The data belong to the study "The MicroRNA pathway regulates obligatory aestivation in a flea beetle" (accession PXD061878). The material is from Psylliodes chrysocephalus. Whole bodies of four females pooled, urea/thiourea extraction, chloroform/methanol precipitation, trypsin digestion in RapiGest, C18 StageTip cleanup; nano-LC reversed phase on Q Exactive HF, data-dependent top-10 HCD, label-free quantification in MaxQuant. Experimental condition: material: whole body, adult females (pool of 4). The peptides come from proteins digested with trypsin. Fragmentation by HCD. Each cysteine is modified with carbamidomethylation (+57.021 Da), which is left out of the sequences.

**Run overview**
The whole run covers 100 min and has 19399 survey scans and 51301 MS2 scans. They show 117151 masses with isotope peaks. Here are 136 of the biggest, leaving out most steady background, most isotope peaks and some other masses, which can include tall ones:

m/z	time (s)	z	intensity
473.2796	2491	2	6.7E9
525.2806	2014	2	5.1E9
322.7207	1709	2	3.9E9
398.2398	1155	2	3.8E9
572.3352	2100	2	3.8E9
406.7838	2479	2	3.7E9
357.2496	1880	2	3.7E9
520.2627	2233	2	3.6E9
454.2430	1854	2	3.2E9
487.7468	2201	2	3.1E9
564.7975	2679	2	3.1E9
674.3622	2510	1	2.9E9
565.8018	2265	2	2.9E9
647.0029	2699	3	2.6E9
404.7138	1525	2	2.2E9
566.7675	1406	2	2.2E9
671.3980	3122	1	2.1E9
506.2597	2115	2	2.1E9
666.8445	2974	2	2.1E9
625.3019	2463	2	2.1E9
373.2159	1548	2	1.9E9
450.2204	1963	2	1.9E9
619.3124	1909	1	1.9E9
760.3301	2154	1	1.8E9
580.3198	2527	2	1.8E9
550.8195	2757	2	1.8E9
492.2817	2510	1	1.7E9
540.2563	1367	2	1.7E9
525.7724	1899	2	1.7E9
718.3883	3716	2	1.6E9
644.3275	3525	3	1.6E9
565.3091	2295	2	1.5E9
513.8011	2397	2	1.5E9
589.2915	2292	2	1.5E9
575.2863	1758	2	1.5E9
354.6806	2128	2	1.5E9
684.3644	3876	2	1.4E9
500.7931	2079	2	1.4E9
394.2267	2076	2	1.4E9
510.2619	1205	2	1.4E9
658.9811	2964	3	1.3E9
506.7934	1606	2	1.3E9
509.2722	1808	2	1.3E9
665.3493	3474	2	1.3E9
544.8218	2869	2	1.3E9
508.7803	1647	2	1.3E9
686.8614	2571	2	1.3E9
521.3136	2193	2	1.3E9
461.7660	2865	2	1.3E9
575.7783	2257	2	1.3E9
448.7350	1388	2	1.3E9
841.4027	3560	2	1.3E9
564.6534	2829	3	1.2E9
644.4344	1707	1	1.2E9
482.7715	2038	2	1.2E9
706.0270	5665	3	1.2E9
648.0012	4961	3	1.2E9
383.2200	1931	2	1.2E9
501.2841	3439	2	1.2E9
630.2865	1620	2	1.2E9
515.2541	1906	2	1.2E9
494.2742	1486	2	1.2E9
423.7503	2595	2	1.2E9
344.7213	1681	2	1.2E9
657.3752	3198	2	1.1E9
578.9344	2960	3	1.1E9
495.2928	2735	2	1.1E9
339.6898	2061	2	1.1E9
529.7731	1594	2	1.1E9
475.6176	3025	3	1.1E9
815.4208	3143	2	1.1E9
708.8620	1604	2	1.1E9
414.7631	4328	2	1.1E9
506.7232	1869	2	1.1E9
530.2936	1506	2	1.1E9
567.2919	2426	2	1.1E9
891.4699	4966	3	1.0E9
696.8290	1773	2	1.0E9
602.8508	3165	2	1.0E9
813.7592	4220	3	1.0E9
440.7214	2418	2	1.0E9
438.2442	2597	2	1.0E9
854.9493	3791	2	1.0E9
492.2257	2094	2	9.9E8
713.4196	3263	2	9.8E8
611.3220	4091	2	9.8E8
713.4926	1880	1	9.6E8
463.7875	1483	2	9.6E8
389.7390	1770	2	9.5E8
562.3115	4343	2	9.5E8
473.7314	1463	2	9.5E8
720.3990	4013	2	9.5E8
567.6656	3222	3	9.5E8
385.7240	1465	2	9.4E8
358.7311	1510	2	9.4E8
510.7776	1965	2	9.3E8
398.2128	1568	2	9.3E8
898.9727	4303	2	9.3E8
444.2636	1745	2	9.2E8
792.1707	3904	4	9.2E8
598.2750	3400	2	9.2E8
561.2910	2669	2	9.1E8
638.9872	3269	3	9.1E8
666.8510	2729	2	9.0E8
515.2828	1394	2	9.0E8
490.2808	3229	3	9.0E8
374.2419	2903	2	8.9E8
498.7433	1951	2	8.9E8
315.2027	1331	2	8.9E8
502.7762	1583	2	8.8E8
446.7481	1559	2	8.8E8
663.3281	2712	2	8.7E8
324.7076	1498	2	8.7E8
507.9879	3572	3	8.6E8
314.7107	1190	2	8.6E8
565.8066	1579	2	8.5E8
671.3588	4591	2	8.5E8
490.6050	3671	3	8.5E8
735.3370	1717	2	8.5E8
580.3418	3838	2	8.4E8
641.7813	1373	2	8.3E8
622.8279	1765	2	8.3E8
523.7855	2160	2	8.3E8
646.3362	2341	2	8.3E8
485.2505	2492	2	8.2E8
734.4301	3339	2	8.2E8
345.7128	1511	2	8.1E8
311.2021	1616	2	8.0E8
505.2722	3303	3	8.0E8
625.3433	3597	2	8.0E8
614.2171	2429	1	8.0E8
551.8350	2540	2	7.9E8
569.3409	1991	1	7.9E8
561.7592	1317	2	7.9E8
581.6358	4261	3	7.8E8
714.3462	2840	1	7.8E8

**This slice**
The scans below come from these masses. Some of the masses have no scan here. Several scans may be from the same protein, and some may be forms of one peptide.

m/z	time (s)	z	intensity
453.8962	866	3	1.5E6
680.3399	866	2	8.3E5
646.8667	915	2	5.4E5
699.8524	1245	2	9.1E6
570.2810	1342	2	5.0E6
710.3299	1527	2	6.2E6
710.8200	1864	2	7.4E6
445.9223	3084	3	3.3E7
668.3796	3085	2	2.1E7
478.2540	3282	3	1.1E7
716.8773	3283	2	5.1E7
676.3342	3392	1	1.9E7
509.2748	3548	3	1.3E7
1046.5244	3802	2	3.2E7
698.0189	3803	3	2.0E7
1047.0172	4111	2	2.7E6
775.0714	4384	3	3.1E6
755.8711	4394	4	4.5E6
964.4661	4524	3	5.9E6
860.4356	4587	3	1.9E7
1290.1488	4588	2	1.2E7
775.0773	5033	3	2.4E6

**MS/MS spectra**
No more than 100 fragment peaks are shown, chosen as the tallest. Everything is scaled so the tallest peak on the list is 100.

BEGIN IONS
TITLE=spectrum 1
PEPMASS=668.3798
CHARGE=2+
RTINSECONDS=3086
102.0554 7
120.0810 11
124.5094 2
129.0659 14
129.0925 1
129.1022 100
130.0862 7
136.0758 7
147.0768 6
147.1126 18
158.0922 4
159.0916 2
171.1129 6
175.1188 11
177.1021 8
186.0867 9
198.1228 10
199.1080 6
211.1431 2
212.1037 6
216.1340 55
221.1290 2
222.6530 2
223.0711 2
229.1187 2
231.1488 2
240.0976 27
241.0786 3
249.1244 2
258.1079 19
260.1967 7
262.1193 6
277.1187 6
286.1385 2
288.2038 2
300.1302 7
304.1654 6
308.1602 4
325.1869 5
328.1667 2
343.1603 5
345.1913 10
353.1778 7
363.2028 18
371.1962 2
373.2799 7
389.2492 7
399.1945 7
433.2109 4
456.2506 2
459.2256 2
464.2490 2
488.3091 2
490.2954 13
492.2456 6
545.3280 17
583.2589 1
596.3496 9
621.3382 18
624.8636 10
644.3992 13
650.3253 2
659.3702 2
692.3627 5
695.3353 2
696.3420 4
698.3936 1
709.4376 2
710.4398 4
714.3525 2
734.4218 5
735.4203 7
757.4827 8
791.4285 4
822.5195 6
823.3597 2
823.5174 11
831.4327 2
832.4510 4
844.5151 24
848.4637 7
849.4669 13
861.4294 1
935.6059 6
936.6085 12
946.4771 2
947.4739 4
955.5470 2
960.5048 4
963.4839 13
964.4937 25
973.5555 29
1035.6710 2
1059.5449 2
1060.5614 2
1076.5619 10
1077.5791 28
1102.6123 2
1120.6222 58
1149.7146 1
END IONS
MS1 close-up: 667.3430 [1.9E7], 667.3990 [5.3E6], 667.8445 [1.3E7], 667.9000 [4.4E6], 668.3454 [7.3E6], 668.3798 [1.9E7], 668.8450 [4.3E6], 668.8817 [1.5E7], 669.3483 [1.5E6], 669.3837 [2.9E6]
Match: SKFESLVGDLIK (prob. 99%)
Protein: Heat shock 70 kDa protein cognate 5 (PSYICH_LOCUS1423, A0A9P0G7L8)
Labelled peaks:
- 147.1126: y1+ +K
- 260.1967: y2+ +I
- 373.2799: y3+ +L
- 488.3091: y4+ +D
- 545.3280: y5+ +G
- 644.3992: y6+ +V
- 757.4827: y7+ +L
- 844.5151: y8+ +S
- 973.5555: y9+ +E
- 1120.6222: y10+ +F
- 624.8636: y11++ +K
- 216.1340: b2+ +SK
- 363.2028: b3+ +F
- 492.2456: b4+ +E
- 692.3627: b6+ +SL
- 791.4285: b7+ +V
- 963.4839: b9+ +GD
- 1076.5619: b10+ +L
- 129.1022: y1-H2O+
- 130.0862: y1-NH3+
- 955.5470: y9-H2O+
- 1102.6123: y10-H2O+
- 198.1228: b2-H2O+
- 199.1080: b2-NH3+
- 345.1913: b3-H2O+
- 831.4327: b8-NH3+
- 1059.5449: b10-NH3+
- 464.2490: a4+
- 659.3702: precursor-H2O++
- 229.1187: internal DL
- 249.1244: internal FE-CO
- 277.1187: internal FE
- 286.1385: internal GDL
- 102.0554: imm E
- 120.0810: imm F
Likely interfering peptide: NANVIIIPAGVPR (2+, m/z 667.40): y1+ 175.1188, b2+ 186.0867, b3+ 300.1302, y6+ 596.3496, y7+ 709.4376, y8+ 822.5195, y9+ 935.6059

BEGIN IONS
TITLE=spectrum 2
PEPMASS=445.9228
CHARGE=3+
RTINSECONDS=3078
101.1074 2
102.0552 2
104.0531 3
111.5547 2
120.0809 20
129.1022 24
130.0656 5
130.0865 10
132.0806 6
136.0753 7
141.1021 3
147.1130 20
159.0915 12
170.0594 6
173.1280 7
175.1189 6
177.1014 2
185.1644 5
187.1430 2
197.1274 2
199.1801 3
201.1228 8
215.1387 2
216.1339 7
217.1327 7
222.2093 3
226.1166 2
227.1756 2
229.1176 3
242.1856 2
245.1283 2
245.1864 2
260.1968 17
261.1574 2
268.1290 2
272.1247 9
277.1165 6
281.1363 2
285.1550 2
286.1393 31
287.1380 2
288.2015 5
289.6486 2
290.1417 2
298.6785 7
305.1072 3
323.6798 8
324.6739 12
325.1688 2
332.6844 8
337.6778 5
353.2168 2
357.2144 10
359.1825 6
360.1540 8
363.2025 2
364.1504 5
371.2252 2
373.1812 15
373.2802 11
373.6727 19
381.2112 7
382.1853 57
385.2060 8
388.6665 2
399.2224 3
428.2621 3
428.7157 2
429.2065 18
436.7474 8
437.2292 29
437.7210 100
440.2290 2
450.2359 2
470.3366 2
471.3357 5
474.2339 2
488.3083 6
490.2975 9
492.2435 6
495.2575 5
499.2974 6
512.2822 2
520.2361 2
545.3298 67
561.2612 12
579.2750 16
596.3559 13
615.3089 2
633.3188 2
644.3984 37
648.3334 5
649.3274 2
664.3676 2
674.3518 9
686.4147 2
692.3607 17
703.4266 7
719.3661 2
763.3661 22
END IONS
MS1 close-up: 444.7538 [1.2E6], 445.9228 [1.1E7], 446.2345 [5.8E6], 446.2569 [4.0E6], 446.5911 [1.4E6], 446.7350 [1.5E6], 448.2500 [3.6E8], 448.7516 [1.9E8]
Same neutral mass as scan 1, at another charge and at about the same time. Recurring here: that scan's b4+, b6+, y1+, y2+, y3+, y4+, y5+ and y6+.
Match: SKFESLVGDLIK (prob. 99%)
Protein: Heat shock 70 kDa protein cognate 5 (PSYICH_LOCUS1423, A0A9P0G7L8)
Labelled peaks:
- 147.1130: y1+ +K
- 260.1968: y2+ +I
- 373.2802: y3+ +L
- 187.1430: y3++
- 488.3083: y4+ +D
- 545.3298: y5+ +G
- 644.3984: y6+ +V
- 216.1339: b2+ +SK
- 363.2025: b3+ +F
- 492.2435: b4+ +E
- 579.2750: b5+ +S
- 290.1417: b5++
- 692.3607: b6+ +L
- 129.1022: y1-H2O+
- 130.0865: y1-NH3+
- 242.1856: y2-H2O+
- 474.2339: b4-H2O+
- 561.2612: b5-H2O+
- 281.1363: b5-H2O++
- 674.3518: b6-H2O+
- 337.6778: b6-H2O++
- 664.3676: a6+
- 272.1247: internal VGD
- 286.1393: internal GDL
- 357.2144: internal SLVG
- 364.1504: internal FES
- 385.2060: internal LVGD
- 399.2224: internal GDLI
- 101.1074: imm K
- 102.0552: imm E
- 120.0809: imm F

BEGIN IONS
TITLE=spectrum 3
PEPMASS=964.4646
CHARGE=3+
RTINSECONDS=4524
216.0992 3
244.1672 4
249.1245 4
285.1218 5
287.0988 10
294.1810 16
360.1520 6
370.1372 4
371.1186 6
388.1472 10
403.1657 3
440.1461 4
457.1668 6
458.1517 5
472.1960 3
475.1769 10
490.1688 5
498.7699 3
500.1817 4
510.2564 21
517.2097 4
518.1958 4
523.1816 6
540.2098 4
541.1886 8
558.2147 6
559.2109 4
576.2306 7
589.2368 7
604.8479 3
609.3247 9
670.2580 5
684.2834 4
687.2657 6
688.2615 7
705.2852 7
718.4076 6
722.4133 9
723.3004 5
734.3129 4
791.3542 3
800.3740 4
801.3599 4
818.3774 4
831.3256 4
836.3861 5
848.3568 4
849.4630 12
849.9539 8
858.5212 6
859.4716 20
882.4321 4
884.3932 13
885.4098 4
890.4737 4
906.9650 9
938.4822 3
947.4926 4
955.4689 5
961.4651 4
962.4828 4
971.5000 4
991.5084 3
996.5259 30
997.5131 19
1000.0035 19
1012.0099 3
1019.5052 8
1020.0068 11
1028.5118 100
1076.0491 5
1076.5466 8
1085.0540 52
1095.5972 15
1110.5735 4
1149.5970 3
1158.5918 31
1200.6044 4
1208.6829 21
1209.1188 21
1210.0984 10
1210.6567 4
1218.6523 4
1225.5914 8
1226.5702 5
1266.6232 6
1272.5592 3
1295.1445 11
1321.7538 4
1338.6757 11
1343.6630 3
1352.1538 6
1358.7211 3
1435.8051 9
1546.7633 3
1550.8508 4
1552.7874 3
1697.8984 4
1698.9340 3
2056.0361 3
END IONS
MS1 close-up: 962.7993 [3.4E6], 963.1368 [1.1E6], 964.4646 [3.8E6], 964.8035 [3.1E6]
Match: STNGDTFLGGEDFDNILVHHLVSEFK (prob. 99%)
Protein: Heat shock 70 kDa protein cognate 5 (PSYICH_LOCUS1423, A0A9P0G7L8)
Labelled peaks:
- 294.1810: y2+ +FK
- 510.2564: y4+ +SE
- 609.3247: y5+ +V
- 722.4133: y6+ +L
- 859.4716: y7+ +H
- 996.5259: y8+ +H
- 498.7699: y8++
- 1095.5972: y9+ +V
- 1208.6829: y10+ +L
- 604.8479: y10++
- 1321.7538: y11+ +I
- 1435.8051: y12+ +N
- 718.4076: y12++
- 1550.8508: y13+ +D
- 1697.8984: y14+ +F
- 849.4630: y14++
- 906.9650: y15++ +D
- 971.5000: y16++ +E
- 1000.0035: y17++ +G
- 2056.0361: y18+ +G
- 1028.5118: y18++
- 1085.0540: y19++ +L
- 1158.5918: y20++ +F
- 1209.1188: y21++ +T
- 1266.6232: y22++ +D
- 1295.1445: y23++ +G
- 1352.1538: y24++ +N
- 360.1520: b4+
- 475.1769: b5+ +D
- 576.2306: b6+ +T
- 723.3004: b7+ +F
- 836.3861: b8+ +L
- 962.4828: y16-H2O++
- 1019.5052: y18-H2O++
- 1020.0068: y18-NH3++
- 1076.0491: y19-H2O++
- 1076.5466: y19-NH3++
- 1149.5970: y20-H2O++
- 1200.6044: y21-NH3++
- 1343.6630: y24-NH3++
- 285.1218: b3-H2O+
- 457.1668: b5-H2O+
- 458.1517: b5-NH3+
- 558.2147: b6-H2O+
- 705.2852: b7-H2O+
- 818.3774: b8-H2O+
- 1226.5702: b23-NH3++
- 216.0992: internal TN
- 249.1245: internal TF
- 287.0988: internal NGD
- 388.1472: internal TNGD

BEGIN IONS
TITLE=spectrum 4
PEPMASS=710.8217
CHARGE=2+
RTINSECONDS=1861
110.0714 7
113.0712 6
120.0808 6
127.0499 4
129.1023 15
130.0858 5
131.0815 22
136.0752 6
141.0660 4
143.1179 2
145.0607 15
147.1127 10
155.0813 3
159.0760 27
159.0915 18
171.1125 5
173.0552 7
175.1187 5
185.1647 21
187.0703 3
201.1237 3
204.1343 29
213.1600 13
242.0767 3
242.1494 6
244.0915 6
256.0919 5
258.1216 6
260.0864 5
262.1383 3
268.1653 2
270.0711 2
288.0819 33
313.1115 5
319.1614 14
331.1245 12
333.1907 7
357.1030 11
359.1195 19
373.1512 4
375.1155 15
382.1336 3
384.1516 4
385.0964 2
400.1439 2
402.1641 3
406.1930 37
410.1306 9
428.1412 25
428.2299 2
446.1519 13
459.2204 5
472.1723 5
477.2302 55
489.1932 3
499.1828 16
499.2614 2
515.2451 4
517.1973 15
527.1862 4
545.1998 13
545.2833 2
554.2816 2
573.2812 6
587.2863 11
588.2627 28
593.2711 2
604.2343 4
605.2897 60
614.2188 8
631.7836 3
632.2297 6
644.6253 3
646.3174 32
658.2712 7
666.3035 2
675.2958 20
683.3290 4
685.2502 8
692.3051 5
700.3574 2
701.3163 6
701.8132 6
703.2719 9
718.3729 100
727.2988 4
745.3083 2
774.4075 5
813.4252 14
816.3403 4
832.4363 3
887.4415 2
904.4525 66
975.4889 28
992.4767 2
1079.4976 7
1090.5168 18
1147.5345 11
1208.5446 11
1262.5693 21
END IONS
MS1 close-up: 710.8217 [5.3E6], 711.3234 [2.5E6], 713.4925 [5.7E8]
Match: ASN(deam)GDAWIQASDGK (prob. 99%)
Protein: Heat shock 70 kDa protein cognate 5 (PSYICH_LOCUS1423, A0A9P0G7L8)
Labelled peaks:
- 147.1127: y1+ +K
- 204.1343: y2+ +G
- 319.1614: y3+ +D
- 406.1930: y4+ +S
- 477.2302: y5+ +A
- 605.2897: y6+ +Q
- 718.3729: y7+ +I
- 904.4525: y8+ +W
- 975.4889: y9+ +A
- 1090.5168: y10+ +D
- 1147.5345: y11+ +G
- 1262.5693: y12+ +N(deam)
- 631.7836: y12++
- 675.2958: y13++ +S
- 159.0760: b2+ +AS
- 331.1245: b4+ +N(deam)G
- 446.1519: b5+ +D
- 703.2719: b7+ +AW
- 129.1023: y1-H2O+
- 130.0858: y1-NH3+
- 459.2204: y5-H2O+
- 588.2627: y6-NH3+
- 700.3574: y7-H2O+
- 141.0660: b2-H2O+
- 256.0919: b3-H2O+
- 313.1115: b4-H2O+
- 428.1412: b5-H2O+
- 499.1828: b6-H2O+
- 131.0815: a2+
- 701.8132: precursor-H2O++
- 145.0607: internal N(deam)G-CO
- 173.0552: internal N(deam)G
- 187.0703: internal DA
- 242.0767: internal SN(deam)G-H2O
- 242.1494: internal IQ
- 244.0915: internal GDA
- 258.1216: internal AW
- 260.0864: internal SN(deam)G
- 288.0819: internal N(deam)GD
- 359.1195: internal N(deam)GDA
- 373.1512: internal DAW
- 375.1155: internal SN(deam)GD
- 402.1641: internal QASD
- 428.2299: internal WIQ
- 159.0915: imm W

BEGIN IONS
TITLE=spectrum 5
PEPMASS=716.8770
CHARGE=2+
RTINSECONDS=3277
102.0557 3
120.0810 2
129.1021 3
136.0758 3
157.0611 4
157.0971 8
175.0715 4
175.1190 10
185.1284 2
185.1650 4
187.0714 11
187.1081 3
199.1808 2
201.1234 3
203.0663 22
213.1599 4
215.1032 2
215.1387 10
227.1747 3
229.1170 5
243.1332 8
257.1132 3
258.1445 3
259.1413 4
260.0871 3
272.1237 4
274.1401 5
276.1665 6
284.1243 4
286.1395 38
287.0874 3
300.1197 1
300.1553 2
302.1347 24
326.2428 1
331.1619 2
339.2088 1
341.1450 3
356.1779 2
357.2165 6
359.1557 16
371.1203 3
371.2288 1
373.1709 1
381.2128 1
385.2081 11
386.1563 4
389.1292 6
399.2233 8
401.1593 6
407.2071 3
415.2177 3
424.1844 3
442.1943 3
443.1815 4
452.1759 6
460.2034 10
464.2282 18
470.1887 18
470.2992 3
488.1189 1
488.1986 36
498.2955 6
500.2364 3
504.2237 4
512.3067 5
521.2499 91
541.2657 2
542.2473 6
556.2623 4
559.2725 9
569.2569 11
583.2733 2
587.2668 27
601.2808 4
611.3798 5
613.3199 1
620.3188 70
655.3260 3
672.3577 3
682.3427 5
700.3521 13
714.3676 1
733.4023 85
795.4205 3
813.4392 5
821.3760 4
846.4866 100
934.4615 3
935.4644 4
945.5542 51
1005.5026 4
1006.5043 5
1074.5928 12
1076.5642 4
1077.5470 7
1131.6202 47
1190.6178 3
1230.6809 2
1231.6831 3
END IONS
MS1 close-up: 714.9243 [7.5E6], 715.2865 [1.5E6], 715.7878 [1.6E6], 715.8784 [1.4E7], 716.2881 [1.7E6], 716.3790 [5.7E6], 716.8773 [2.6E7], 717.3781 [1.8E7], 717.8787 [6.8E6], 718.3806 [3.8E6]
Match: SDVGEVILVGGMTR (prob. 99%)
Protein: Heat shock 70 kDa protein cognate 5 (PSYICH_LOCUS1423, A0A9P0G7L8)
Labelled peaks:
- 175.1190: y1+ +R
- 276.1665: y2+ +T
- 407.2071: y3+ +M
- 464.2282: y4+ +G
- 521.2499: y5+ +G
- 620.3188: y6+ +V
- 733.4023: y7+ +L
- 846.4866: y8+ +I
- 945.5542: y9+ +V
- 1074.5928: y10+ +E
- 1131.6202: y11+ +G
- 1230.6809: y12+ +V
- 203.0663: b2+ +SD
- 302.1347: b3+ +V
- 359.1557: b4+ +G
- 488.1986: b5+ +E
- 587.2668: b6+ +V
- 700.3521: b7+ +I
- 813.4392: b8+ +L
- 259.1413: y2-NH3+
- 504.2237: y5-NH3+
- 284.1243: b3-H2O+
- 341.1450: b4-H2O+
- 470.1887: b5-H2O+
- 569.2569: b6-H2O+
- 682.3427: b7-H2O+
- 795.4205: b8-H2O+
- 175.0715: a2+
- 274.1401: a3+
- 331.1619: a4+
- 460.2034: a5+
- 559.2725: a6+
- 672.3577: a7+
- 129.1021: internal VG-CO
- 157.0971: internal VG
- 185.1650: internal VI-CO
- 187.0714: internal GE
- 187.1081: internal DV-CO
- 199.1808: internal IL-CO
- 201.1234: internal EV-CO
- 213.1599: internal VI
- 215.1032: internal DV
- 227.1747: internal IL
- 229.1170: internal EV
- 272.1237: internal DVG
- 286.1395: internal VGE
- 326.2428: internal VIL
- 385.2081: internal VGEV
- 399.2233: internal GEVI
- 102.0557: imm E

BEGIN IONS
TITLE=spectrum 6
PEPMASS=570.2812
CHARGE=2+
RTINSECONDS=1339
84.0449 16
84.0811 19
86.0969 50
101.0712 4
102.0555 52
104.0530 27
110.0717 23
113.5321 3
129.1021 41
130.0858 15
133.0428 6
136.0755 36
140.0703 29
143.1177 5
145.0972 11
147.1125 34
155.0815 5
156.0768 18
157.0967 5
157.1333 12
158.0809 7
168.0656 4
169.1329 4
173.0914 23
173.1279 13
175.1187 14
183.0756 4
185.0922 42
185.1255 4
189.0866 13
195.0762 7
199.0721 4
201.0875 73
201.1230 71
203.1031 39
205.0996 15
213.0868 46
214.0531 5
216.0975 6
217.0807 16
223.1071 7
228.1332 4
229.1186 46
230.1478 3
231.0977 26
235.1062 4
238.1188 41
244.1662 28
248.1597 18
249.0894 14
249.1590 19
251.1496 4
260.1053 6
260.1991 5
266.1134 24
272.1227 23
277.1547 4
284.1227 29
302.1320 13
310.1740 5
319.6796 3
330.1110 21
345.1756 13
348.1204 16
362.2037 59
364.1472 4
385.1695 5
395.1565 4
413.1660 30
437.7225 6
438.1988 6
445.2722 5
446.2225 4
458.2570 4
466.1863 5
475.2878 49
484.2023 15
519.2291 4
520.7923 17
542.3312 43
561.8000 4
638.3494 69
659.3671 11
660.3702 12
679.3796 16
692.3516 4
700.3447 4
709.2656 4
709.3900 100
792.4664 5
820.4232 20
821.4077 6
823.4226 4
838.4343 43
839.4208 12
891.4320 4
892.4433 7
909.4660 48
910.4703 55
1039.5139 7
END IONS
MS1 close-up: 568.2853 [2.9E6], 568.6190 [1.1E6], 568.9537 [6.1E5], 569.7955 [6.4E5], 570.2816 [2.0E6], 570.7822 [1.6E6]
Match: ETAEAYLNTK (prob. 99%)
Protein: Heat shock 70 kDa protein cognate 5 (PSYICH_LOCUS1423, A0A9P0G7L8)
Labelled peaks:
- 147.1125: y1+ +K
- 248.1597: y2+ +T
- 362.2037: y3+ +N
- 475.2878: y4+ +L
- 638.3494: y5+ +Y
- 319.6796: y5++
- 709.3900: y6+ +A
- 838.4343: y7+ +E
- 909.4660: y8+ +A
- 231.0977: b2+ +ET
- 302.1320: b3+ +A
- 129.1021: y1-H2O+
- 130.0858: y1-NH3+
- 230.1478: y2-H2O+
- 345.1756: y3-NH3+
- 458.2570: y4-NH3+
- 692.3516: y6-NH3+
- 820.4232: y7-H2O+
- 821.4077: y7-NH3+
- 892.4433: y8-NH3+
- 213.0868: b2-H2O+
- 284.1227: b3-H2O+
- 413.1660: b4-H2O+
- 484.2023: b5-H2O+
- 102.0555: a1+
- 203.1031: a2+
- 145.0972: internal TA-CO
- 155.0815: internal TA-H2O
- 173.0914: internal TA
- 183.0756: internal AE-H2O
- 201.0875: internal AE
- 216.0975: internal NT
- 228.1332: internal LN
- 235.1062: internal AY
- 249.1590: internal YL-CO
- 272.1227: internal AEA
- 277.1547: internal YL
- 84.0449: imm E-H2O
- 84.0811: imm K-NH3
- 86.0969: imm L/I
- 136.0755: imm Y
- 910.4703: y8+ M+1

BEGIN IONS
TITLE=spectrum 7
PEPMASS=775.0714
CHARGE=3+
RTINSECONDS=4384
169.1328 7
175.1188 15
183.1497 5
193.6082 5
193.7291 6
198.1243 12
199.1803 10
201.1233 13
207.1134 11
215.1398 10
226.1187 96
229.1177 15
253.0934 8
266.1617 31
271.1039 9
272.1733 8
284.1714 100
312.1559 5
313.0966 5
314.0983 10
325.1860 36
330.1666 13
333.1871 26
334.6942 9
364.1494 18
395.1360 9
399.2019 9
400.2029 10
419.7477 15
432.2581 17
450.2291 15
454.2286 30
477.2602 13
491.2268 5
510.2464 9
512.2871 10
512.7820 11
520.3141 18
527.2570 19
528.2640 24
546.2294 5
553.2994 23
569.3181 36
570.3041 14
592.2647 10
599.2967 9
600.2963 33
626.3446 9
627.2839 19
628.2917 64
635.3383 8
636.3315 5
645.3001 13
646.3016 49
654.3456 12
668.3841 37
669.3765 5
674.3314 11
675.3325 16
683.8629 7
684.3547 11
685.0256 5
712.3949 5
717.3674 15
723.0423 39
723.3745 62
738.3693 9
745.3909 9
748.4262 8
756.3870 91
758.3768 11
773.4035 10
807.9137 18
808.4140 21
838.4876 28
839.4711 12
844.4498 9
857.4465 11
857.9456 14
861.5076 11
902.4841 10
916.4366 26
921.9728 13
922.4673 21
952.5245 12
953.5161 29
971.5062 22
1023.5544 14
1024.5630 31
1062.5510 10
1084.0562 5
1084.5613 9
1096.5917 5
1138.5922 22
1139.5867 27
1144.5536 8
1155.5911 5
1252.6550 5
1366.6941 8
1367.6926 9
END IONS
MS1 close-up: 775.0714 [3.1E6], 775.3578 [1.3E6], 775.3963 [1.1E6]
Match: GVPQVEVTFDIDANGIVHVSAR (prob. 99%)
Protein: Heat shock 70 kDa protein cognate 5 (PSYICH_LOCUS1423, A0A9P0G7L8)
Labelled peaks:
- 175.1188: y1+ +R
- 333.1871: y3+ +SA
- 432.2581: y4+ +V
- 569.3181: y5+ +H
- 668.3841: y6+ +V
- 334.6942: y6++
- 838.4876: y8+ +GI
- 419.7477: y8++
- 952.5245: y9+ +N
- 1023.5544: y10+ +A
- 512.2871: y10++
- 1138.5922: y11+ +D
- 626.3446: y12++ +I
- 1366.6941: y13+ +D
- 683.8629: y13++
- 807.9137: y15++ +TF
- 857.4465: y16++ +V
- 921.9728: y17++ +E
- 971.5062: y18++ +V
- 1084.0562: y20++ +PQ
- 723.0423: y20+++
- 675.3325: y13-NH3++
- 723.3745: y20+++ M+1
- 808.4140: y15++ M+1
- 857.9456: y16++ M+1
- 922.4673: y17++ M+1
- 1084.5613: y20++ M+1
- 1139.5867: y11+ M+1
- 1367.6926: y13+ M+1

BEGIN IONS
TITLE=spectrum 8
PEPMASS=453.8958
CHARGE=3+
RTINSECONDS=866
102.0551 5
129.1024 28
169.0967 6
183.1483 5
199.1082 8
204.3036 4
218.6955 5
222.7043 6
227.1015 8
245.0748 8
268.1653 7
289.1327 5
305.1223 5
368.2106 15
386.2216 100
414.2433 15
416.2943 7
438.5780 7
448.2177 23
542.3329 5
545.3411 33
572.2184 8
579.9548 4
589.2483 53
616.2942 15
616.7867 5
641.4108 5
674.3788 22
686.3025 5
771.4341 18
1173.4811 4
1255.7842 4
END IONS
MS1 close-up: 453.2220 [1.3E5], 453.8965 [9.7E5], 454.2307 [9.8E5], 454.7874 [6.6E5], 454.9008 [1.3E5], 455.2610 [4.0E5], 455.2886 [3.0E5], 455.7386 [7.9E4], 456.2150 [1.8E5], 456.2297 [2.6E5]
Match: KDETDPEEIRK (prob. 99%)
Protein: Heat shock 70 kDa protein cognate 5 (PSYICH_LOCUS1423, A0A9P0G7L8)
Labelled peaks:
- 416.2943: y3+ +IRK
- 545.3411: y4+ +E
- 674.3788: y5+ +E
- 771.4341: y6+ +P
- 386.2216: y6++
- 616.2942: y10++
- 589.2483: b5+
- 686.3025: b6+ +P
- 129.1024: y1-H2O+
- 227.1015: b2-NH3+
- 572.2184: b5-NH3+
- 448.2177: precursor-NH3+++
- 245.0748: internal DE
- 102.0551: imm E

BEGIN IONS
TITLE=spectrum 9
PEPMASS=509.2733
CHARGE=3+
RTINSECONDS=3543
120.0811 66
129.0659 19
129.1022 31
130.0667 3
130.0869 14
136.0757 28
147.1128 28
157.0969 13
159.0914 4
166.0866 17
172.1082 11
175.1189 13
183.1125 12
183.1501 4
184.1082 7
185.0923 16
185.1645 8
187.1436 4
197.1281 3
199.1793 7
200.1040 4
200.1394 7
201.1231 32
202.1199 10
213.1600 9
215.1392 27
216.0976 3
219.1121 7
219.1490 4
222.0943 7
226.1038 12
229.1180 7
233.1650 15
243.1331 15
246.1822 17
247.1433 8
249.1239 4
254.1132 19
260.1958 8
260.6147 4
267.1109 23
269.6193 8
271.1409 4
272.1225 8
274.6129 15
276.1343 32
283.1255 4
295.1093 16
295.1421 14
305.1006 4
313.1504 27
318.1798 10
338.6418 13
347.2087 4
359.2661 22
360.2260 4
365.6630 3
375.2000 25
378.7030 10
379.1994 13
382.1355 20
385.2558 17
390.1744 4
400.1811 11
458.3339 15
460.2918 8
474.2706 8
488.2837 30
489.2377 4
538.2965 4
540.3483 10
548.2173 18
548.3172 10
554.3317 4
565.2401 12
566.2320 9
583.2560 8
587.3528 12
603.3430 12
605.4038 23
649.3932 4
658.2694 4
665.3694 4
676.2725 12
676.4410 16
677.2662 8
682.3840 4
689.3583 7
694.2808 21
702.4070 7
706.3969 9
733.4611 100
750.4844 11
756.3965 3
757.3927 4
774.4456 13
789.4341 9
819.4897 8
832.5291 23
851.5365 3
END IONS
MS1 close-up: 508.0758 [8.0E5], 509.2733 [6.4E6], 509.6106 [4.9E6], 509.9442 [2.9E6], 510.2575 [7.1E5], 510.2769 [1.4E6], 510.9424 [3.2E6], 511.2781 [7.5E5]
Match: MYSPSQVGAFVLVK (prob. 99%)
Protein: Heat shock 70 kDa protein cognate 5 (PSYICH_LOCUS1423, A0A9P0G7L8)
Labelled peaks:
- 147.1128: y1+ +K
- 246.1822: y2+ +V
- 359.2661: y3+ +L
- 458.3339: y4+ +V
- 605.4038: y5+ +F
- 676.4410: y6+ +A
- 733.4611: y7+ +G
- 832.5291: y8+ +V
- 295.1093: b2+ +MY
- 566.2320: b5+ +SPS
- 694.2808: b6+ +Q
- 129.1022: y1-H2O+
- 130.0869: y1-NH3+
- 548.2173: b5-H2O+
- 676.2725: b6-H2O+
- 677.2662: b6-NH3+
- 254.1132: internal SPS-H2O
- 272.1225: internal SPS
- 276.1343: internal GAF
- 295.1421: internal PSQ-H2O
- 313.1504: internal PSQ
- 318.1798: internal AFV
- 360.2260: internal FVL
- 375.2000: internal VGAF
- 400.1811: internal SPSQ
- 120.0811: imm F
- 136.0757: imm Y

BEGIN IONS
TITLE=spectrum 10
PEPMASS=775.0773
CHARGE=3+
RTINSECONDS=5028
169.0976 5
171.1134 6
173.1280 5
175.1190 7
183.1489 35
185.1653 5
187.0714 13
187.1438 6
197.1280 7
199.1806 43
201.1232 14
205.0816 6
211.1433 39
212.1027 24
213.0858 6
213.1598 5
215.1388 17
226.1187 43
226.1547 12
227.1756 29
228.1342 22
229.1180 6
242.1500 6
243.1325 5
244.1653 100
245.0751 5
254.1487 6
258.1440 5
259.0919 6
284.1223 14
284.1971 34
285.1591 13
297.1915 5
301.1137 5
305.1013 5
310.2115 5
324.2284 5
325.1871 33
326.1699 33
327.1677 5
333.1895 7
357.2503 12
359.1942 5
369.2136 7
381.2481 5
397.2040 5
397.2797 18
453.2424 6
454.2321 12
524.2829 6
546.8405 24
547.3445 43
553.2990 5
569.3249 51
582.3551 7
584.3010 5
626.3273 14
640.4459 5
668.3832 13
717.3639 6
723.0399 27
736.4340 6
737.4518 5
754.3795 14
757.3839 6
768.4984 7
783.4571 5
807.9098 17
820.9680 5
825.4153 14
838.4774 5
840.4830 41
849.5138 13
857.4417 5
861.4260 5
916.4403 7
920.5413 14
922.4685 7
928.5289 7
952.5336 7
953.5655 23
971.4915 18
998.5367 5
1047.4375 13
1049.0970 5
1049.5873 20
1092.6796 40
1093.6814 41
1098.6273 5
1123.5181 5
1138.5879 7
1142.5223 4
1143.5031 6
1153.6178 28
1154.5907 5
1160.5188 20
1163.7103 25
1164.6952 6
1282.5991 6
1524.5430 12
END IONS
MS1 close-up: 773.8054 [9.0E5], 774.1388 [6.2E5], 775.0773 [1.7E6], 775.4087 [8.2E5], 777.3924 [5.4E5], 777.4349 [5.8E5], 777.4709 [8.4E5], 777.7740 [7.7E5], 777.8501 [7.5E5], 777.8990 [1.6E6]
Same precursor as scan 7, but 11 min later. The peaks in common include scan 7's y6+, y8+, y9+, y11+, y15++, y16++, y18++ and y20+++.
Match: GVPQVEVTFDIDANGIVHVSAR (prob. 90%)
Protein: Heat shock 70 kDa protein cognate 5 (PSYICH_LOCUS1423, A0A9P0G7L8)
Labelled peaks:
- 175.1190: y1+ +R
- 333.1895: y3+ +SA
- 569.3249: y5+ +HV
- 285.1591: y5++
- 668.3832: y6+ +V
- 838.4774: y8+ +GI
- 952.5336: y9+ +N
- 1138.5879: y11+ +DA
- 626.3273: y12++ +I
- 757.3839: y14++ +FD
- 807.9098: y15++ +T
- 857.4417: y16++ +V
- 971.4915: y18++ +VE
- 723.0399: y20+++ +PQ
- 254.1487: b3+ +GVP
- 1282.5991: b12-H2O+
- 226.1547: a3+
Likely interfering peptide: GGGESLAEMTNIPLLGTLPIDPK (3+, m/z 775.08): y2+ 244.1653, b4+ 301.1137, y7+ 783.4571, y9+ 953.5655, b11+ 1047.4375, b12+ 1160.5188

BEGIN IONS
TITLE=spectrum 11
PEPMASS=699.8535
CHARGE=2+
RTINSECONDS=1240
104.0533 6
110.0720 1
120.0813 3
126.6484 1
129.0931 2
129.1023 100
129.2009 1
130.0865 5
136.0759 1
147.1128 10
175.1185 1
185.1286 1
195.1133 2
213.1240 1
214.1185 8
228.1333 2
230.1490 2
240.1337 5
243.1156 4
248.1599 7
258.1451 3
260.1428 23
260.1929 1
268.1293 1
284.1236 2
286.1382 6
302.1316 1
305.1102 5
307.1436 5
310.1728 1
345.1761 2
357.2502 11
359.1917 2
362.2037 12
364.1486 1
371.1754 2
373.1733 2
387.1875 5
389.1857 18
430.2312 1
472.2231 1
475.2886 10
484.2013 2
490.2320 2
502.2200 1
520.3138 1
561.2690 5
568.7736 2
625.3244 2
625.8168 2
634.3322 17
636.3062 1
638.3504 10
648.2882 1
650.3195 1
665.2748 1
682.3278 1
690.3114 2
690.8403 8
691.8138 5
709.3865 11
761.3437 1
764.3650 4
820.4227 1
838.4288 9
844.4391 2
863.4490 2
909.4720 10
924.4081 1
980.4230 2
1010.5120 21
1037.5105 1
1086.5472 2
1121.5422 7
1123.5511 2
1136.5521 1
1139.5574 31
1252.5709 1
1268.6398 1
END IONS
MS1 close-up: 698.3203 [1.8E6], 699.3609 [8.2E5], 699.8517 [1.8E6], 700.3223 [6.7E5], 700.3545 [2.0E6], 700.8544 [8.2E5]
Against scan 6, this peptide measures about 259.14 Da heavier. Recurring here: that scan's y1+, y2+, y3+, y4+, y5+, y6+, y7+ and y8+. Moved by the same mass: that scan's b2+ to 490.2320 (b4+ here), b3+ to 561.2690 (b5+ here).
Match: MKETAEAYLNTK (prob. 99%)
Protein: Heat shock 70 kDa protein cognate 5 (PSYICH_LOCUS1423, A0A9P0G7L8)
Labelled peaks:
- 147.1128: y1+ +K
- 248.1599: y2+ +T
- 362.2037: y3+ +N
- 475.2886: y4+ +L
- 638.3504: y5+ +Y
- 709.3865: y6+ +A
- 838.4288: y7+ +E
- 909.4720: y8+ +A
- 1010.5120: y9+ +T
- 1139.5574: y10+ +E
- 634.3322: y11++ +K
- 260.1428: b2+ +MK
- 389.1857: b3+ +E
- 490.2320: b4+ +T
- 561.2690: b5+ +A
- 690.3114: b6+ +E
- 761.3437: b7+ +A
- 924.4081: b8+ +Y
- 129.1023: y1-H2O+
- 130.0865: y1-NH3+
- 230.1490: y2-H2O+
- 345.1761: y3-NH3+
- 820.4227: y7-H2O+
- 1121.5422: y10-H2O+
- 625.3244: y11-H2O++
- 625.8168: y11-NH3++
- 243.1156: b2-NH3+
- 371.1754: b3-H2O+
- 472.2231: b4-H2O+
- 690.8403: precursor-H2O++
- 228.1333: internal LN
- 240.1337: internal KE-H2O
- 258.1451: internal KE
- 284.1236: internal ETA-H2O
- 302.1316: internal ETA
- 359.1917: internal KET
- 364.1486: internal EAY
- 373.1733: internal TAEA
- 430.2312: internal KETA
- 104.0533: imm M
- 136.0759: imm Y

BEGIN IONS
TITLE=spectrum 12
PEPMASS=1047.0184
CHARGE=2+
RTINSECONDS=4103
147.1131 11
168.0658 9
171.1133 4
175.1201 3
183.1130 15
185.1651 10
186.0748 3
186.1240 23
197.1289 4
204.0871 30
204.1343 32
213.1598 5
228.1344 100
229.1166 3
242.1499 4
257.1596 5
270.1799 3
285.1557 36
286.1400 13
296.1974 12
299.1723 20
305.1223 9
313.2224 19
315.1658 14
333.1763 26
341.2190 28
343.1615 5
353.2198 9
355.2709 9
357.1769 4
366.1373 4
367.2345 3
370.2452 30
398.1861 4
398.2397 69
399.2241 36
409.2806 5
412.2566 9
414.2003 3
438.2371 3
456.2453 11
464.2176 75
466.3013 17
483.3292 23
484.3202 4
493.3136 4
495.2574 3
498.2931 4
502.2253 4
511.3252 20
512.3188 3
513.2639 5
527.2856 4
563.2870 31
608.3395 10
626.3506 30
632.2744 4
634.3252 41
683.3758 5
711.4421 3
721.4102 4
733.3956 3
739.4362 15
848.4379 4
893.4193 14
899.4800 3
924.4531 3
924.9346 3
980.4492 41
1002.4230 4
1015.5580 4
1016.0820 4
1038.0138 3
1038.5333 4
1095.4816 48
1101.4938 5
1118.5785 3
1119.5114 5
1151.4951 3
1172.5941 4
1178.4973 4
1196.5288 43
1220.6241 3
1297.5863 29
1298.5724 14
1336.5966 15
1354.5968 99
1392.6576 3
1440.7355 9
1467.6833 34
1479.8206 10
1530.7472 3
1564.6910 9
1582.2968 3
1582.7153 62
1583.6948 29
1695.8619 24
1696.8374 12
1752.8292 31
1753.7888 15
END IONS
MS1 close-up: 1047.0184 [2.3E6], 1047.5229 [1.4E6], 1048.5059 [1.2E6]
Match: GAVIGIDLGTTN(deam)SCVAVMEGK (prob. 99%)
Protein: Heat shock 70 kDa protein cognate 5 (PSYICH_LOCUS1423, A0A9P0G7L8)
Labelled peaks:
- 147.1131: y1+ +K
- 204.1343: y2+ +G
- 333.1763: y3+ +E
- 464.2176: y4+ +M
- 563.2870: y5+ +V
- 634.3252: y6+ +A
- 733.3956: y7+ +V
- 893.4193: y8+ +C
- 980.4492: y9+ +S
- 1095.4816: y10+ +N(deam)
- 1196.5288: y11+ +T
- 1297.5863: y12+ +T
- 1354.5968: y13+ +G
- 1467.6833: y14+ +L
- 1582.7153: y15+ +D
- 1752.8292: y17+ +GI
- 228.1344: b3+ +GAV
- 341.2190: b4+ +I
- 398.2397: b5+ +G
- 511.3252: b6+ +I
- 626.3506: b7+ +D
- 739.4362: b8+ +L
- 1530.7472: b16+
- 186.1240: y2-H2O+
- 315.1658: y3-H2O+
- 1336.5966: y13-H2O+
- 1564.6910: y15-H2O+
- 924.4531: y18-H2O++
- 924.9346: y18-NH3++
- 493.3136: b6-H2O+
- 608.3395: b7-H2O+
- 313.2224: a4+
- 370.2452: a5+
- 483.3292: a6+
- 711.4421: a8+
- 1038.0138: precursor-H2O++
- 171.1133: internal AV
- 185.1651: internal VI-CO
- 213.1598: internal VI
- 229.1166: internal ID
- 270.1799: internal VIG
- 286.1400: internal GID
- 399.2241: internal IGID

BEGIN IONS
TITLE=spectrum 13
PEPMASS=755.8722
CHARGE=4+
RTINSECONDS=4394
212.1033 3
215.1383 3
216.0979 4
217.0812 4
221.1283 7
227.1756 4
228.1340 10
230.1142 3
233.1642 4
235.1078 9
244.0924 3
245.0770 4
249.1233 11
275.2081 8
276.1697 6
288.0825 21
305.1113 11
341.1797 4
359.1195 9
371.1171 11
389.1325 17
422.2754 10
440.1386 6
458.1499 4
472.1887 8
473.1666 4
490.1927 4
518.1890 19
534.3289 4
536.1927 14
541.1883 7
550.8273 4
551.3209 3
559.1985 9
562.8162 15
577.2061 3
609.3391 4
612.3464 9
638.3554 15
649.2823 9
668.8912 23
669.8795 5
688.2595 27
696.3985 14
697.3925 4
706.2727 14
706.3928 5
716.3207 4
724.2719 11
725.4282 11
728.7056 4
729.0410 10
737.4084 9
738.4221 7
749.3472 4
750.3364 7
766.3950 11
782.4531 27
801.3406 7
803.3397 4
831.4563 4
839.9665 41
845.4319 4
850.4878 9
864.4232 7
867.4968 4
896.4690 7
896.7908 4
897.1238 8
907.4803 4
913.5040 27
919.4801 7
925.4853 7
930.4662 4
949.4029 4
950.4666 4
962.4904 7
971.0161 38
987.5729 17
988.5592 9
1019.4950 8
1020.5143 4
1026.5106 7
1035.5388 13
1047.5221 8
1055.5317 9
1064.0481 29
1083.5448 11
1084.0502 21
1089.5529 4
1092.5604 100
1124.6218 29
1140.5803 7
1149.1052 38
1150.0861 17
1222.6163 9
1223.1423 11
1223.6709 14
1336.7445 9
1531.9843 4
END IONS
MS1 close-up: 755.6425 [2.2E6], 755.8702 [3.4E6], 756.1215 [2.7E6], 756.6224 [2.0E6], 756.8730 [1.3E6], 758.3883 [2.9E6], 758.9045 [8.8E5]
Match: STN(deam)GDTFLGGEDFDNILVHHLVSEFKK (prob. 90%)
Protein: Heat shock 70 kDa protein cognate 5 (PSYICH_LOCUS1423, A0A9P0G7L8)
Labelled peaks:
- 275.2081: y2+ +KK
- 422.2754: y3+ +F
- 551.3209: y4+ +E
- 638.3554: y5+ +S
- 737.4084: y6+ +V
- 850.4878: y7+ +L
- 987.5729: y8+ +H
- 1124.6218: y9+ +H
- 562.8162: y9++
- 1223.6709: y10+ +V
- 612.3464: y10++
- 668.8912: y11++ +L
- 725.4282: y12++ +I
- 782.4531: y13++ +N
- 839.9665: y14++ +D
- 913.5040: y15++ +F
- 609.3391: y15+++
- 971.0161: y16++ +D
- 1035.5388: y17++ +E
- 1064.0481: y18++ +G
- 1092.5604: y19++ +G
- 728.7056: y19+++
- 1149.1052: y20++ +L
- 766.3950: y20+++
- 1222.6163: y21++ +F
- 577.2061: b6+
- 724.2719: b7+ +F
- 831.4563: y14-NH3++
- 962.4904: y16-NH3++
- 1055.5317: y18-NH3++
- 1083.5448: y19-H2O++
- 1084.0502: y19-NH3++
- 1140.5803: y20-NH3++
- 458.1499: b5-H2O+
- 559.1985: b6-H2O+
- 706.2727: b7-H2O+
- 217.0812: internal TN(deam)
- 221.1283: internal TF-CO
- 227.1756: internal IL
- 228.1340: internal NI
- 244.0924: internal GGE
- 245.0770: internal ED
- 249.1233: internal TF
- 276.1697: internal FK
- 288.0825: internal N(deam)GD
- 359.1195: internal GGED
- 389.1325: internal TN(deam)GD
- 729.0410: y19+++ M+1

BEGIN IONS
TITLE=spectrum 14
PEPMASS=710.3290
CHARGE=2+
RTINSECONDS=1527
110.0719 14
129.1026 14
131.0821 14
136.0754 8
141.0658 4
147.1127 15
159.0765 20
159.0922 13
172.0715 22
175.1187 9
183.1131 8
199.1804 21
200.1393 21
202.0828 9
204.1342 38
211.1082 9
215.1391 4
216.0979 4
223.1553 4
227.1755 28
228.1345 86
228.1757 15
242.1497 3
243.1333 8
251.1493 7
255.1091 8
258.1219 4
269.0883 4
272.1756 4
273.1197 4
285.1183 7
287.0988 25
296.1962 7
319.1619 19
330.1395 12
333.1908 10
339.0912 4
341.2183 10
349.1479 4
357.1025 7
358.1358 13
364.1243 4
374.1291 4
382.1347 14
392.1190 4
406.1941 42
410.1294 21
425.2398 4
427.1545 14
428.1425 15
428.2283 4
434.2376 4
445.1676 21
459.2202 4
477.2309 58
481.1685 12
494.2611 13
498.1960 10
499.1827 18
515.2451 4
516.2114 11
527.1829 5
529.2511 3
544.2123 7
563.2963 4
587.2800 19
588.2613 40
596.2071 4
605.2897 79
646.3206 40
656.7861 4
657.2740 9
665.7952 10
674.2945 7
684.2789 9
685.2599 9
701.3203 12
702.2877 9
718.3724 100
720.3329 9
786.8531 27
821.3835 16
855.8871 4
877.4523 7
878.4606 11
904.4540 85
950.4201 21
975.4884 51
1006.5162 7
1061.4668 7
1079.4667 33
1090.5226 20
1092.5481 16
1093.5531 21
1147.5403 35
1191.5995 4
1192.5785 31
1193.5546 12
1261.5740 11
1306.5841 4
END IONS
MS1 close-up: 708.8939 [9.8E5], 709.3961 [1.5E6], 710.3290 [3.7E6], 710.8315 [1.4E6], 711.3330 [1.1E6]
Compared with scan 4, this peptide measures about 0.99 Da lighter. The peaks in common include that scan's y4+, y5+, y6+, y7+, y8+, y9+, y10+ and y11+. Shifted by that mass: that scan's b4+ to 330.1395, b5+ to 445.1676, b7+ to 702.2877, y12+ to 1261.5740.
Match: ASNGDAWIQASDGK (prob. 99%)
Protein: Heat shock 70 kDa protein cognate 5 (PSYICH_LOCUS1423, A0A9P0G7L8)
Labelled peaks:
- 147.1127: y1+ +K
- 204.1342: y2+ +G
- 319.1619: y3+ +D
- 406.1941: y4+ +S
- 477.2309: y5+ +A
- 605.2897: y6+ +Q
- 718.3724: y7+ +I
- 904.4540: y8+ +W
- 975.4884: y9+ +A
- 1090.5226: y10+ +D
- 1147.5403: y11+ +G
- 1261.5740: y12+ +N
- 159.0765: b2+ +AS
- 273.1197: b3+ +N
- 330.1395: b4+ +G
- 445.1676: b5+ +D
- 516.2114: b6+ +A
- 702.2877: b7+ +W
- 129.1026: y1-H2O+
- 459.2202: y5-H2O+
- 587.2800: y6-H2O+
- 588.2613: y6-NH3+
- 141.0658: b2-H2O+
- 255.1091: b3-H2O+
- 427.1545: b5-H2O+
- 428.1425: b5-NH3+
- 498.1960: b6-H2O+
- 499.1827: b6-NH3+
- 684.2789: b7-H2O+
- 685.2599: b7-NH3+
- 131.0821: a2+
- 674.2945: a7+
- 701.3203: precursor-H2O++
- 172.0715: internal NG
- 202.0828: internal SN
- 242.1497: internal IQ
- 258.1219: internal AW
- 287.0988: internal NGD
- 358.1358: internal NGDA
- 374.1291: internal SNGD
- 428.2283: internal WIQ
- 159.0922: imm W

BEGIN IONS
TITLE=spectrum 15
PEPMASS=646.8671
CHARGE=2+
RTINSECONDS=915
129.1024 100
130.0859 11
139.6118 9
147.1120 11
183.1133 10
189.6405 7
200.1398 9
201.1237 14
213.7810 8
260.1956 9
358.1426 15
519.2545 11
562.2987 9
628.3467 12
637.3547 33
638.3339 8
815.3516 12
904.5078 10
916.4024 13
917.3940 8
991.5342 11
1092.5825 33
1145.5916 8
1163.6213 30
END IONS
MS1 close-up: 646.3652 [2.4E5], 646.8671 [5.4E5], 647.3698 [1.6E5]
Match: KATSTLQQSSLK as its M+1 isotope (prob. 99%)
Protein: Heat shock 70 kDa protein cognate 5 (PSYICH_LOCUS1423, A0A9P0G7L8)
Labelled peaks:
- 147.1120: y1+ +K
- 260.1956: y2+ +L
- 904.5078: y8+
- 991.5342: y9+ +S
- 1092.5825: y10+ +T
- 1163.6213: y11+ +A
- 200.1398: b2+ +KA
- 129.1024: y1-H2O+
- 130.0859: y1-NH3+
- 183.1133: b2-NH3+
- 637.3547: precursor-H2O++
- 201.1237: internal SL

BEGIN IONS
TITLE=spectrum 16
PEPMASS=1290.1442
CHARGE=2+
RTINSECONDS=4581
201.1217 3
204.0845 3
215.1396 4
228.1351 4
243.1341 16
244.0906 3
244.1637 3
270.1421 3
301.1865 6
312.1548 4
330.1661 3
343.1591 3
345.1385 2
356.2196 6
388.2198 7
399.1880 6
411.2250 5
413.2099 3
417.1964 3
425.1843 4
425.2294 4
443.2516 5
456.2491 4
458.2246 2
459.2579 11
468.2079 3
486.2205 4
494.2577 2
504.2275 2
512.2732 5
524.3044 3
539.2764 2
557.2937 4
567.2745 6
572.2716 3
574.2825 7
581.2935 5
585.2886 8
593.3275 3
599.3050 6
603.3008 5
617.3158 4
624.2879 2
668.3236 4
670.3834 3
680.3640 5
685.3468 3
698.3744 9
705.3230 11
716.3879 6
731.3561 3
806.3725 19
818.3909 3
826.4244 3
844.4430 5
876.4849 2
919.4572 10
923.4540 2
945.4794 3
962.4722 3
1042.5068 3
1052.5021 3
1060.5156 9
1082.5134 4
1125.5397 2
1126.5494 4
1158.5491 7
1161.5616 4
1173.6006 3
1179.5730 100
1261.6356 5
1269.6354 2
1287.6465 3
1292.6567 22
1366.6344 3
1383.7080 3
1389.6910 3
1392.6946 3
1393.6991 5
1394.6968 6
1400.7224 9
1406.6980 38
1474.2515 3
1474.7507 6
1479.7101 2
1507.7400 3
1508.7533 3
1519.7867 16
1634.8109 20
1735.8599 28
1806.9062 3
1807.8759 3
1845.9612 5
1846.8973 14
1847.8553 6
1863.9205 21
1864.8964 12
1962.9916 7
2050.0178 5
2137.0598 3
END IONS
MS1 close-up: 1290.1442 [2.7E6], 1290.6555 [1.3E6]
Match: IELSSSVQTDINLPYLTMDASGPK (prob. 99%)
Protein: Heat shock 70 kDa protein cognate 5 (PSYICH_LOCUS1423, A0A9P0G7L8)
Labelled peaks:
- 244.1637: y2+ +PK
- 301.1865: y3+ +G
- 388.2198: y4+ +S
- 459.2579: y5+ +A
- 574.2825: y6+ +D
- 705.3230: y7+ +M
- 806.3725: y8+ +T
- 919.4572: y9+ +L
- 1082.5134: y10+ +Y
- 1179.5730: y11+ +P
- 1292.6567: y12+ +L
- 1406.6980: y13+ +N
- 1519.7867: y14+ +I
- 1634.8109: y15+ +D
- 1735.8599: y16+ +T
- 1863.9205: y17+ +Q
- 1962.9916: y18+ +V
- 2050.0178: y19+ +S
- 2137.0598: y20+ +S
- 243.1341: b2+ +IE
- 356.2196: b3+ +L
- 443.2516: b4+ +S
- 617.3158: b6+ +SS
- 716.3879: b7+ +V
- 844.4430: b8+ +Q
- 1060.5156: b10+ +TD
- 1173.6006: b11+ +I
- 1287.6465: b12+ +N
- 1400.7224: b13+ +L
- 1161.5616: y11-H2O+
- 1846.8973: y17-NH3+
- 923.4540: y17-H2O++
- 512.2732: b5-H2O+
- 599.3050: b6-H2O+
- 698.3744: b7-H2O+
- 826.4244: b8-H2O+
- 1042.5068: b10-H2O+
- 1269.6354: b12-H2O+
- 1383.7080: b13-NH3+
- 215.1396: a2+
- 201.1217: internal LS
- 228.1351: internal VQ
- 312.1548: internal ELS-H2O
- 330.1661: internal ELS
- 343.1591: internal DIN
- 345.1385: internal QTD
- 417.1964: internal ELSS
- 456.2491: internal DINL
- 458.2246: internal QTDI

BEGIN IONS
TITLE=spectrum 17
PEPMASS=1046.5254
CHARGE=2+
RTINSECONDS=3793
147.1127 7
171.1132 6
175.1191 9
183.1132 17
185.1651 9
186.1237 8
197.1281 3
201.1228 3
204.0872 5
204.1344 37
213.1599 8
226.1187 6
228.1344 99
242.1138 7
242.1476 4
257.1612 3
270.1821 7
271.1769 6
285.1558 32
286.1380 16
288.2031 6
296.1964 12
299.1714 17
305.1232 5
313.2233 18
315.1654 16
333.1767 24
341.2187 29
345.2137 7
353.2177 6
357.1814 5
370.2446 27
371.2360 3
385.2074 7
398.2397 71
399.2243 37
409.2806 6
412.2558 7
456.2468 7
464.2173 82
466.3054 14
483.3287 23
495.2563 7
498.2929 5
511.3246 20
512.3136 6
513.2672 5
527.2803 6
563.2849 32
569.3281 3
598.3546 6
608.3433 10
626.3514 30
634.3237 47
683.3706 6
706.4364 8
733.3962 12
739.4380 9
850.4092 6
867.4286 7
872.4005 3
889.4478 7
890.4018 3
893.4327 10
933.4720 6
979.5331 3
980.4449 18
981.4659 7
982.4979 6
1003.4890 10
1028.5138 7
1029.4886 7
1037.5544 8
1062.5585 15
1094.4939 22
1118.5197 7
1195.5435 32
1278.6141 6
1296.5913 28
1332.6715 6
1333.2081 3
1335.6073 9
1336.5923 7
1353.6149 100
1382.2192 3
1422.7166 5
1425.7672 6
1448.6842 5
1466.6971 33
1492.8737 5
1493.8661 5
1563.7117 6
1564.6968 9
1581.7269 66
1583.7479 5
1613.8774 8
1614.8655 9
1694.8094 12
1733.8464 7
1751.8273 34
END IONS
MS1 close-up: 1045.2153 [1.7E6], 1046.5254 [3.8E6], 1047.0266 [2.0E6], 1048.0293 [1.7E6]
Relative to scan 12, this peptide measures about 0.99 Da lighter. The peaks in common include scan 12's b8+, y1+, y2+, y3+, y4+, y5+, y6+ and y7+. Shifted by that mass: scan 12's y10+ to 1094.4939, y11+ to 1195.5435, y12+ to 1296.5913, y13+ to 1353.6149, y14+ to 1466.6971.
Match: GAVIGIDLGTTNSCVAVMEGK (prob. 99%)
Protein: Heat shock 70 kDa protein cognate 5 (PSYICH_LOCUS1423, A0A9P0G7L8)
Labelled peaks:
- 147.1127: y1+ +K
- 204.1344: y2+ +G
- 333.1767: y3+ +E
- 464.2173: y4+ +M
- 563.2849: y5+ +V
- 634.3237: y6+ +A
- 733.3962: y7+ +V
- 1094.4939: y10+ +NSC
- 1195.5435: y11+ +T
- 1296.5913: y12+ +T
- 1353.6149: y13+ +G
- 1466.6971: y14+ +L
- 1581.7269: y15+ +D
- 1694.8094: y16+ +I
- 1751.8273: y17+ +G
- 982.4979: y19++ +VI
- 228.1344: b3+ +GAV
- 341.2187: b4+ +I
- 398.2397: b5+ +G
- 511.3246: b6+ +I
- 626.3514: b7+ +D
- 739.4380: b8+ +L
- 186.1237: y2-H2O+
- 315.1654: y3-H2O+
- 1335.6073: y13-H2O+
- 1336.5923: y13-NH3+
- 1448.6842: y14-H2O+
- 1563.7117: y15-H2O+
- 1564.6968: y15-NH3+
- 608.3433: b7-H2O+
- 313.2233: a4+
- 370.2446: a5+
- 483.3287: a6+
- 598.3546: a7+
- 171.1132: internal AV
- 185.1651: internal VI-CO
- 213.1599: internal VI
- 270.1821: internal VIG
- 286.1380: internal GID
- 399.2243: internal IGID

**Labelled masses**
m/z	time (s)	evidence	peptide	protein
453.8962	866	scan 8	KDETDPEEIRK	Heat shock 70 kDa protein cognate 5 (A0A9P0G7L8)
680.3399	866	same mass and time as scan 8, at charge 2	KDETDPEEIRK	Heat shock 70 kDa protein cognate 5 (A0A9P0G7L8)
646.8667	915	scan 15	KATSTLQQSSLK as its M+1 isotope	Heat shock 70 kDa protein cognate 5 (A0A9P0G7L8)
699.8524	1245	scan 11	MKETAEAYLNTK	Heat shock 70 kDa protein cognate 5 (A0A9P0G7L8)
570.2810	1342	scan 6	ETAEAYLNTK	Heat shock 70 kDa protein cognate 5 (A0A9P0G7L8)
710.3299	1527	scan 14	ASNGDAWIQASDGK	Heat shock 70 kDa protein cognate 5 (A0A9P0G7L8)
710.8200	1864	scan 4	ASN(deam)GDAWIQASDGK	Heat shock 70 kDa protein cognate 5 (A0A9P0G7L8)
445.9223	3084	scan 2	SKFESLVGDLIK	Heat shock 70 kDa protein cognate 5 (A0A9P0G7L8)
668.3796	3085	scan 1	SKFESLVGDLIK	Heat shock 70 kDa protein cognate 5 (A0A9P0G7L8)
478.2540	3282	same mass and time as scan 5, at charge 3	SDVGEVILVGGMTR	Heat shock 70 kDa protein cognate 5 (A0A9P0G7L8)
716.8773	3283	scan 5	SDVGEVILVGGMTR	Heat shock 70 kDa protein cognate 5 (A0A9P0G7L8)
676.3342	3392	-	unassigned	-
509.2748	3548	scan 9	MYSPSQVGAFVLVK	Heat shock 70 kDa protein cognate 5 (A0A9P0G7L8)
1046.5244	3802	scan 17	GAVIGIDLGTTNSCVAVMEGK	Heat shock 70 kDa protein cognate 5 (A0A9P0G7L8)
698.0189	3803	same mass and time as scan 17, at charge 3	GAVIGIDLGTTNSCVAVMEGK	Heat shock 70 kDa protein cognate 5 (A0A9P0G7L8)
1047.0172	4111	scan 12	GAVIGIDLGTTN(deam)SCVAVMEGK	Heat shock 70 kDa protein cognate 5 (A0A9P0G7L8)
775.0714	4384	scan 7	GVPQVEVTFDIDANGIVHVSAR	Heat shock 70 kDa protein cognate 5 (A0A9P0G7L8)
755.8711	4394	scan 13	STN(deam)GDTFLGGEDFDNILVHHLVSEFKK	Heat shock 70 kDa protein cognate 5 (A0A9P0G7L8)
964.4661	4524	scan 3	STNGDTFLGGEDFDNILVHHLVSEFK	Heat shock 70 kDa protein cognate 5 (A0A9P0G7L8)
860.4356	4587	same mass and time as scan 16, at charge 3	IELSSSVQTDINLPYLTMDASGPK	Heat shock 70 kDa protein cognate 5 (A0A9P0G7L8)
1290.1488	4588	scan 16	IELSSSVQTDINLPYLTMDASGPK	Heat shock 70 kDa protein cognate 5 (A0A9P0G7L8)
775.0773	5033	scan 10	GVPQVEVTFDIDANGIVHVSAR	Heat shock 70 kDa protein cognate 5 (A0A9P0G7L8)

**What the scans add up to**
- Scans 1, 2, 3, 4, 5, 6, 7, 8, 9, 10, 11, 12, 13, 14, 15, 16 and 17: 13 peptides of Heat shock 70 kDa protein cognate 5 (PSYICH_LOCUS1423, A0A9P0G7L8). These scans cover residues 58-78, 152-191, 272-298, 323-346, 355-366, 384-397, 520-541 and 631-652 of its 700 residues.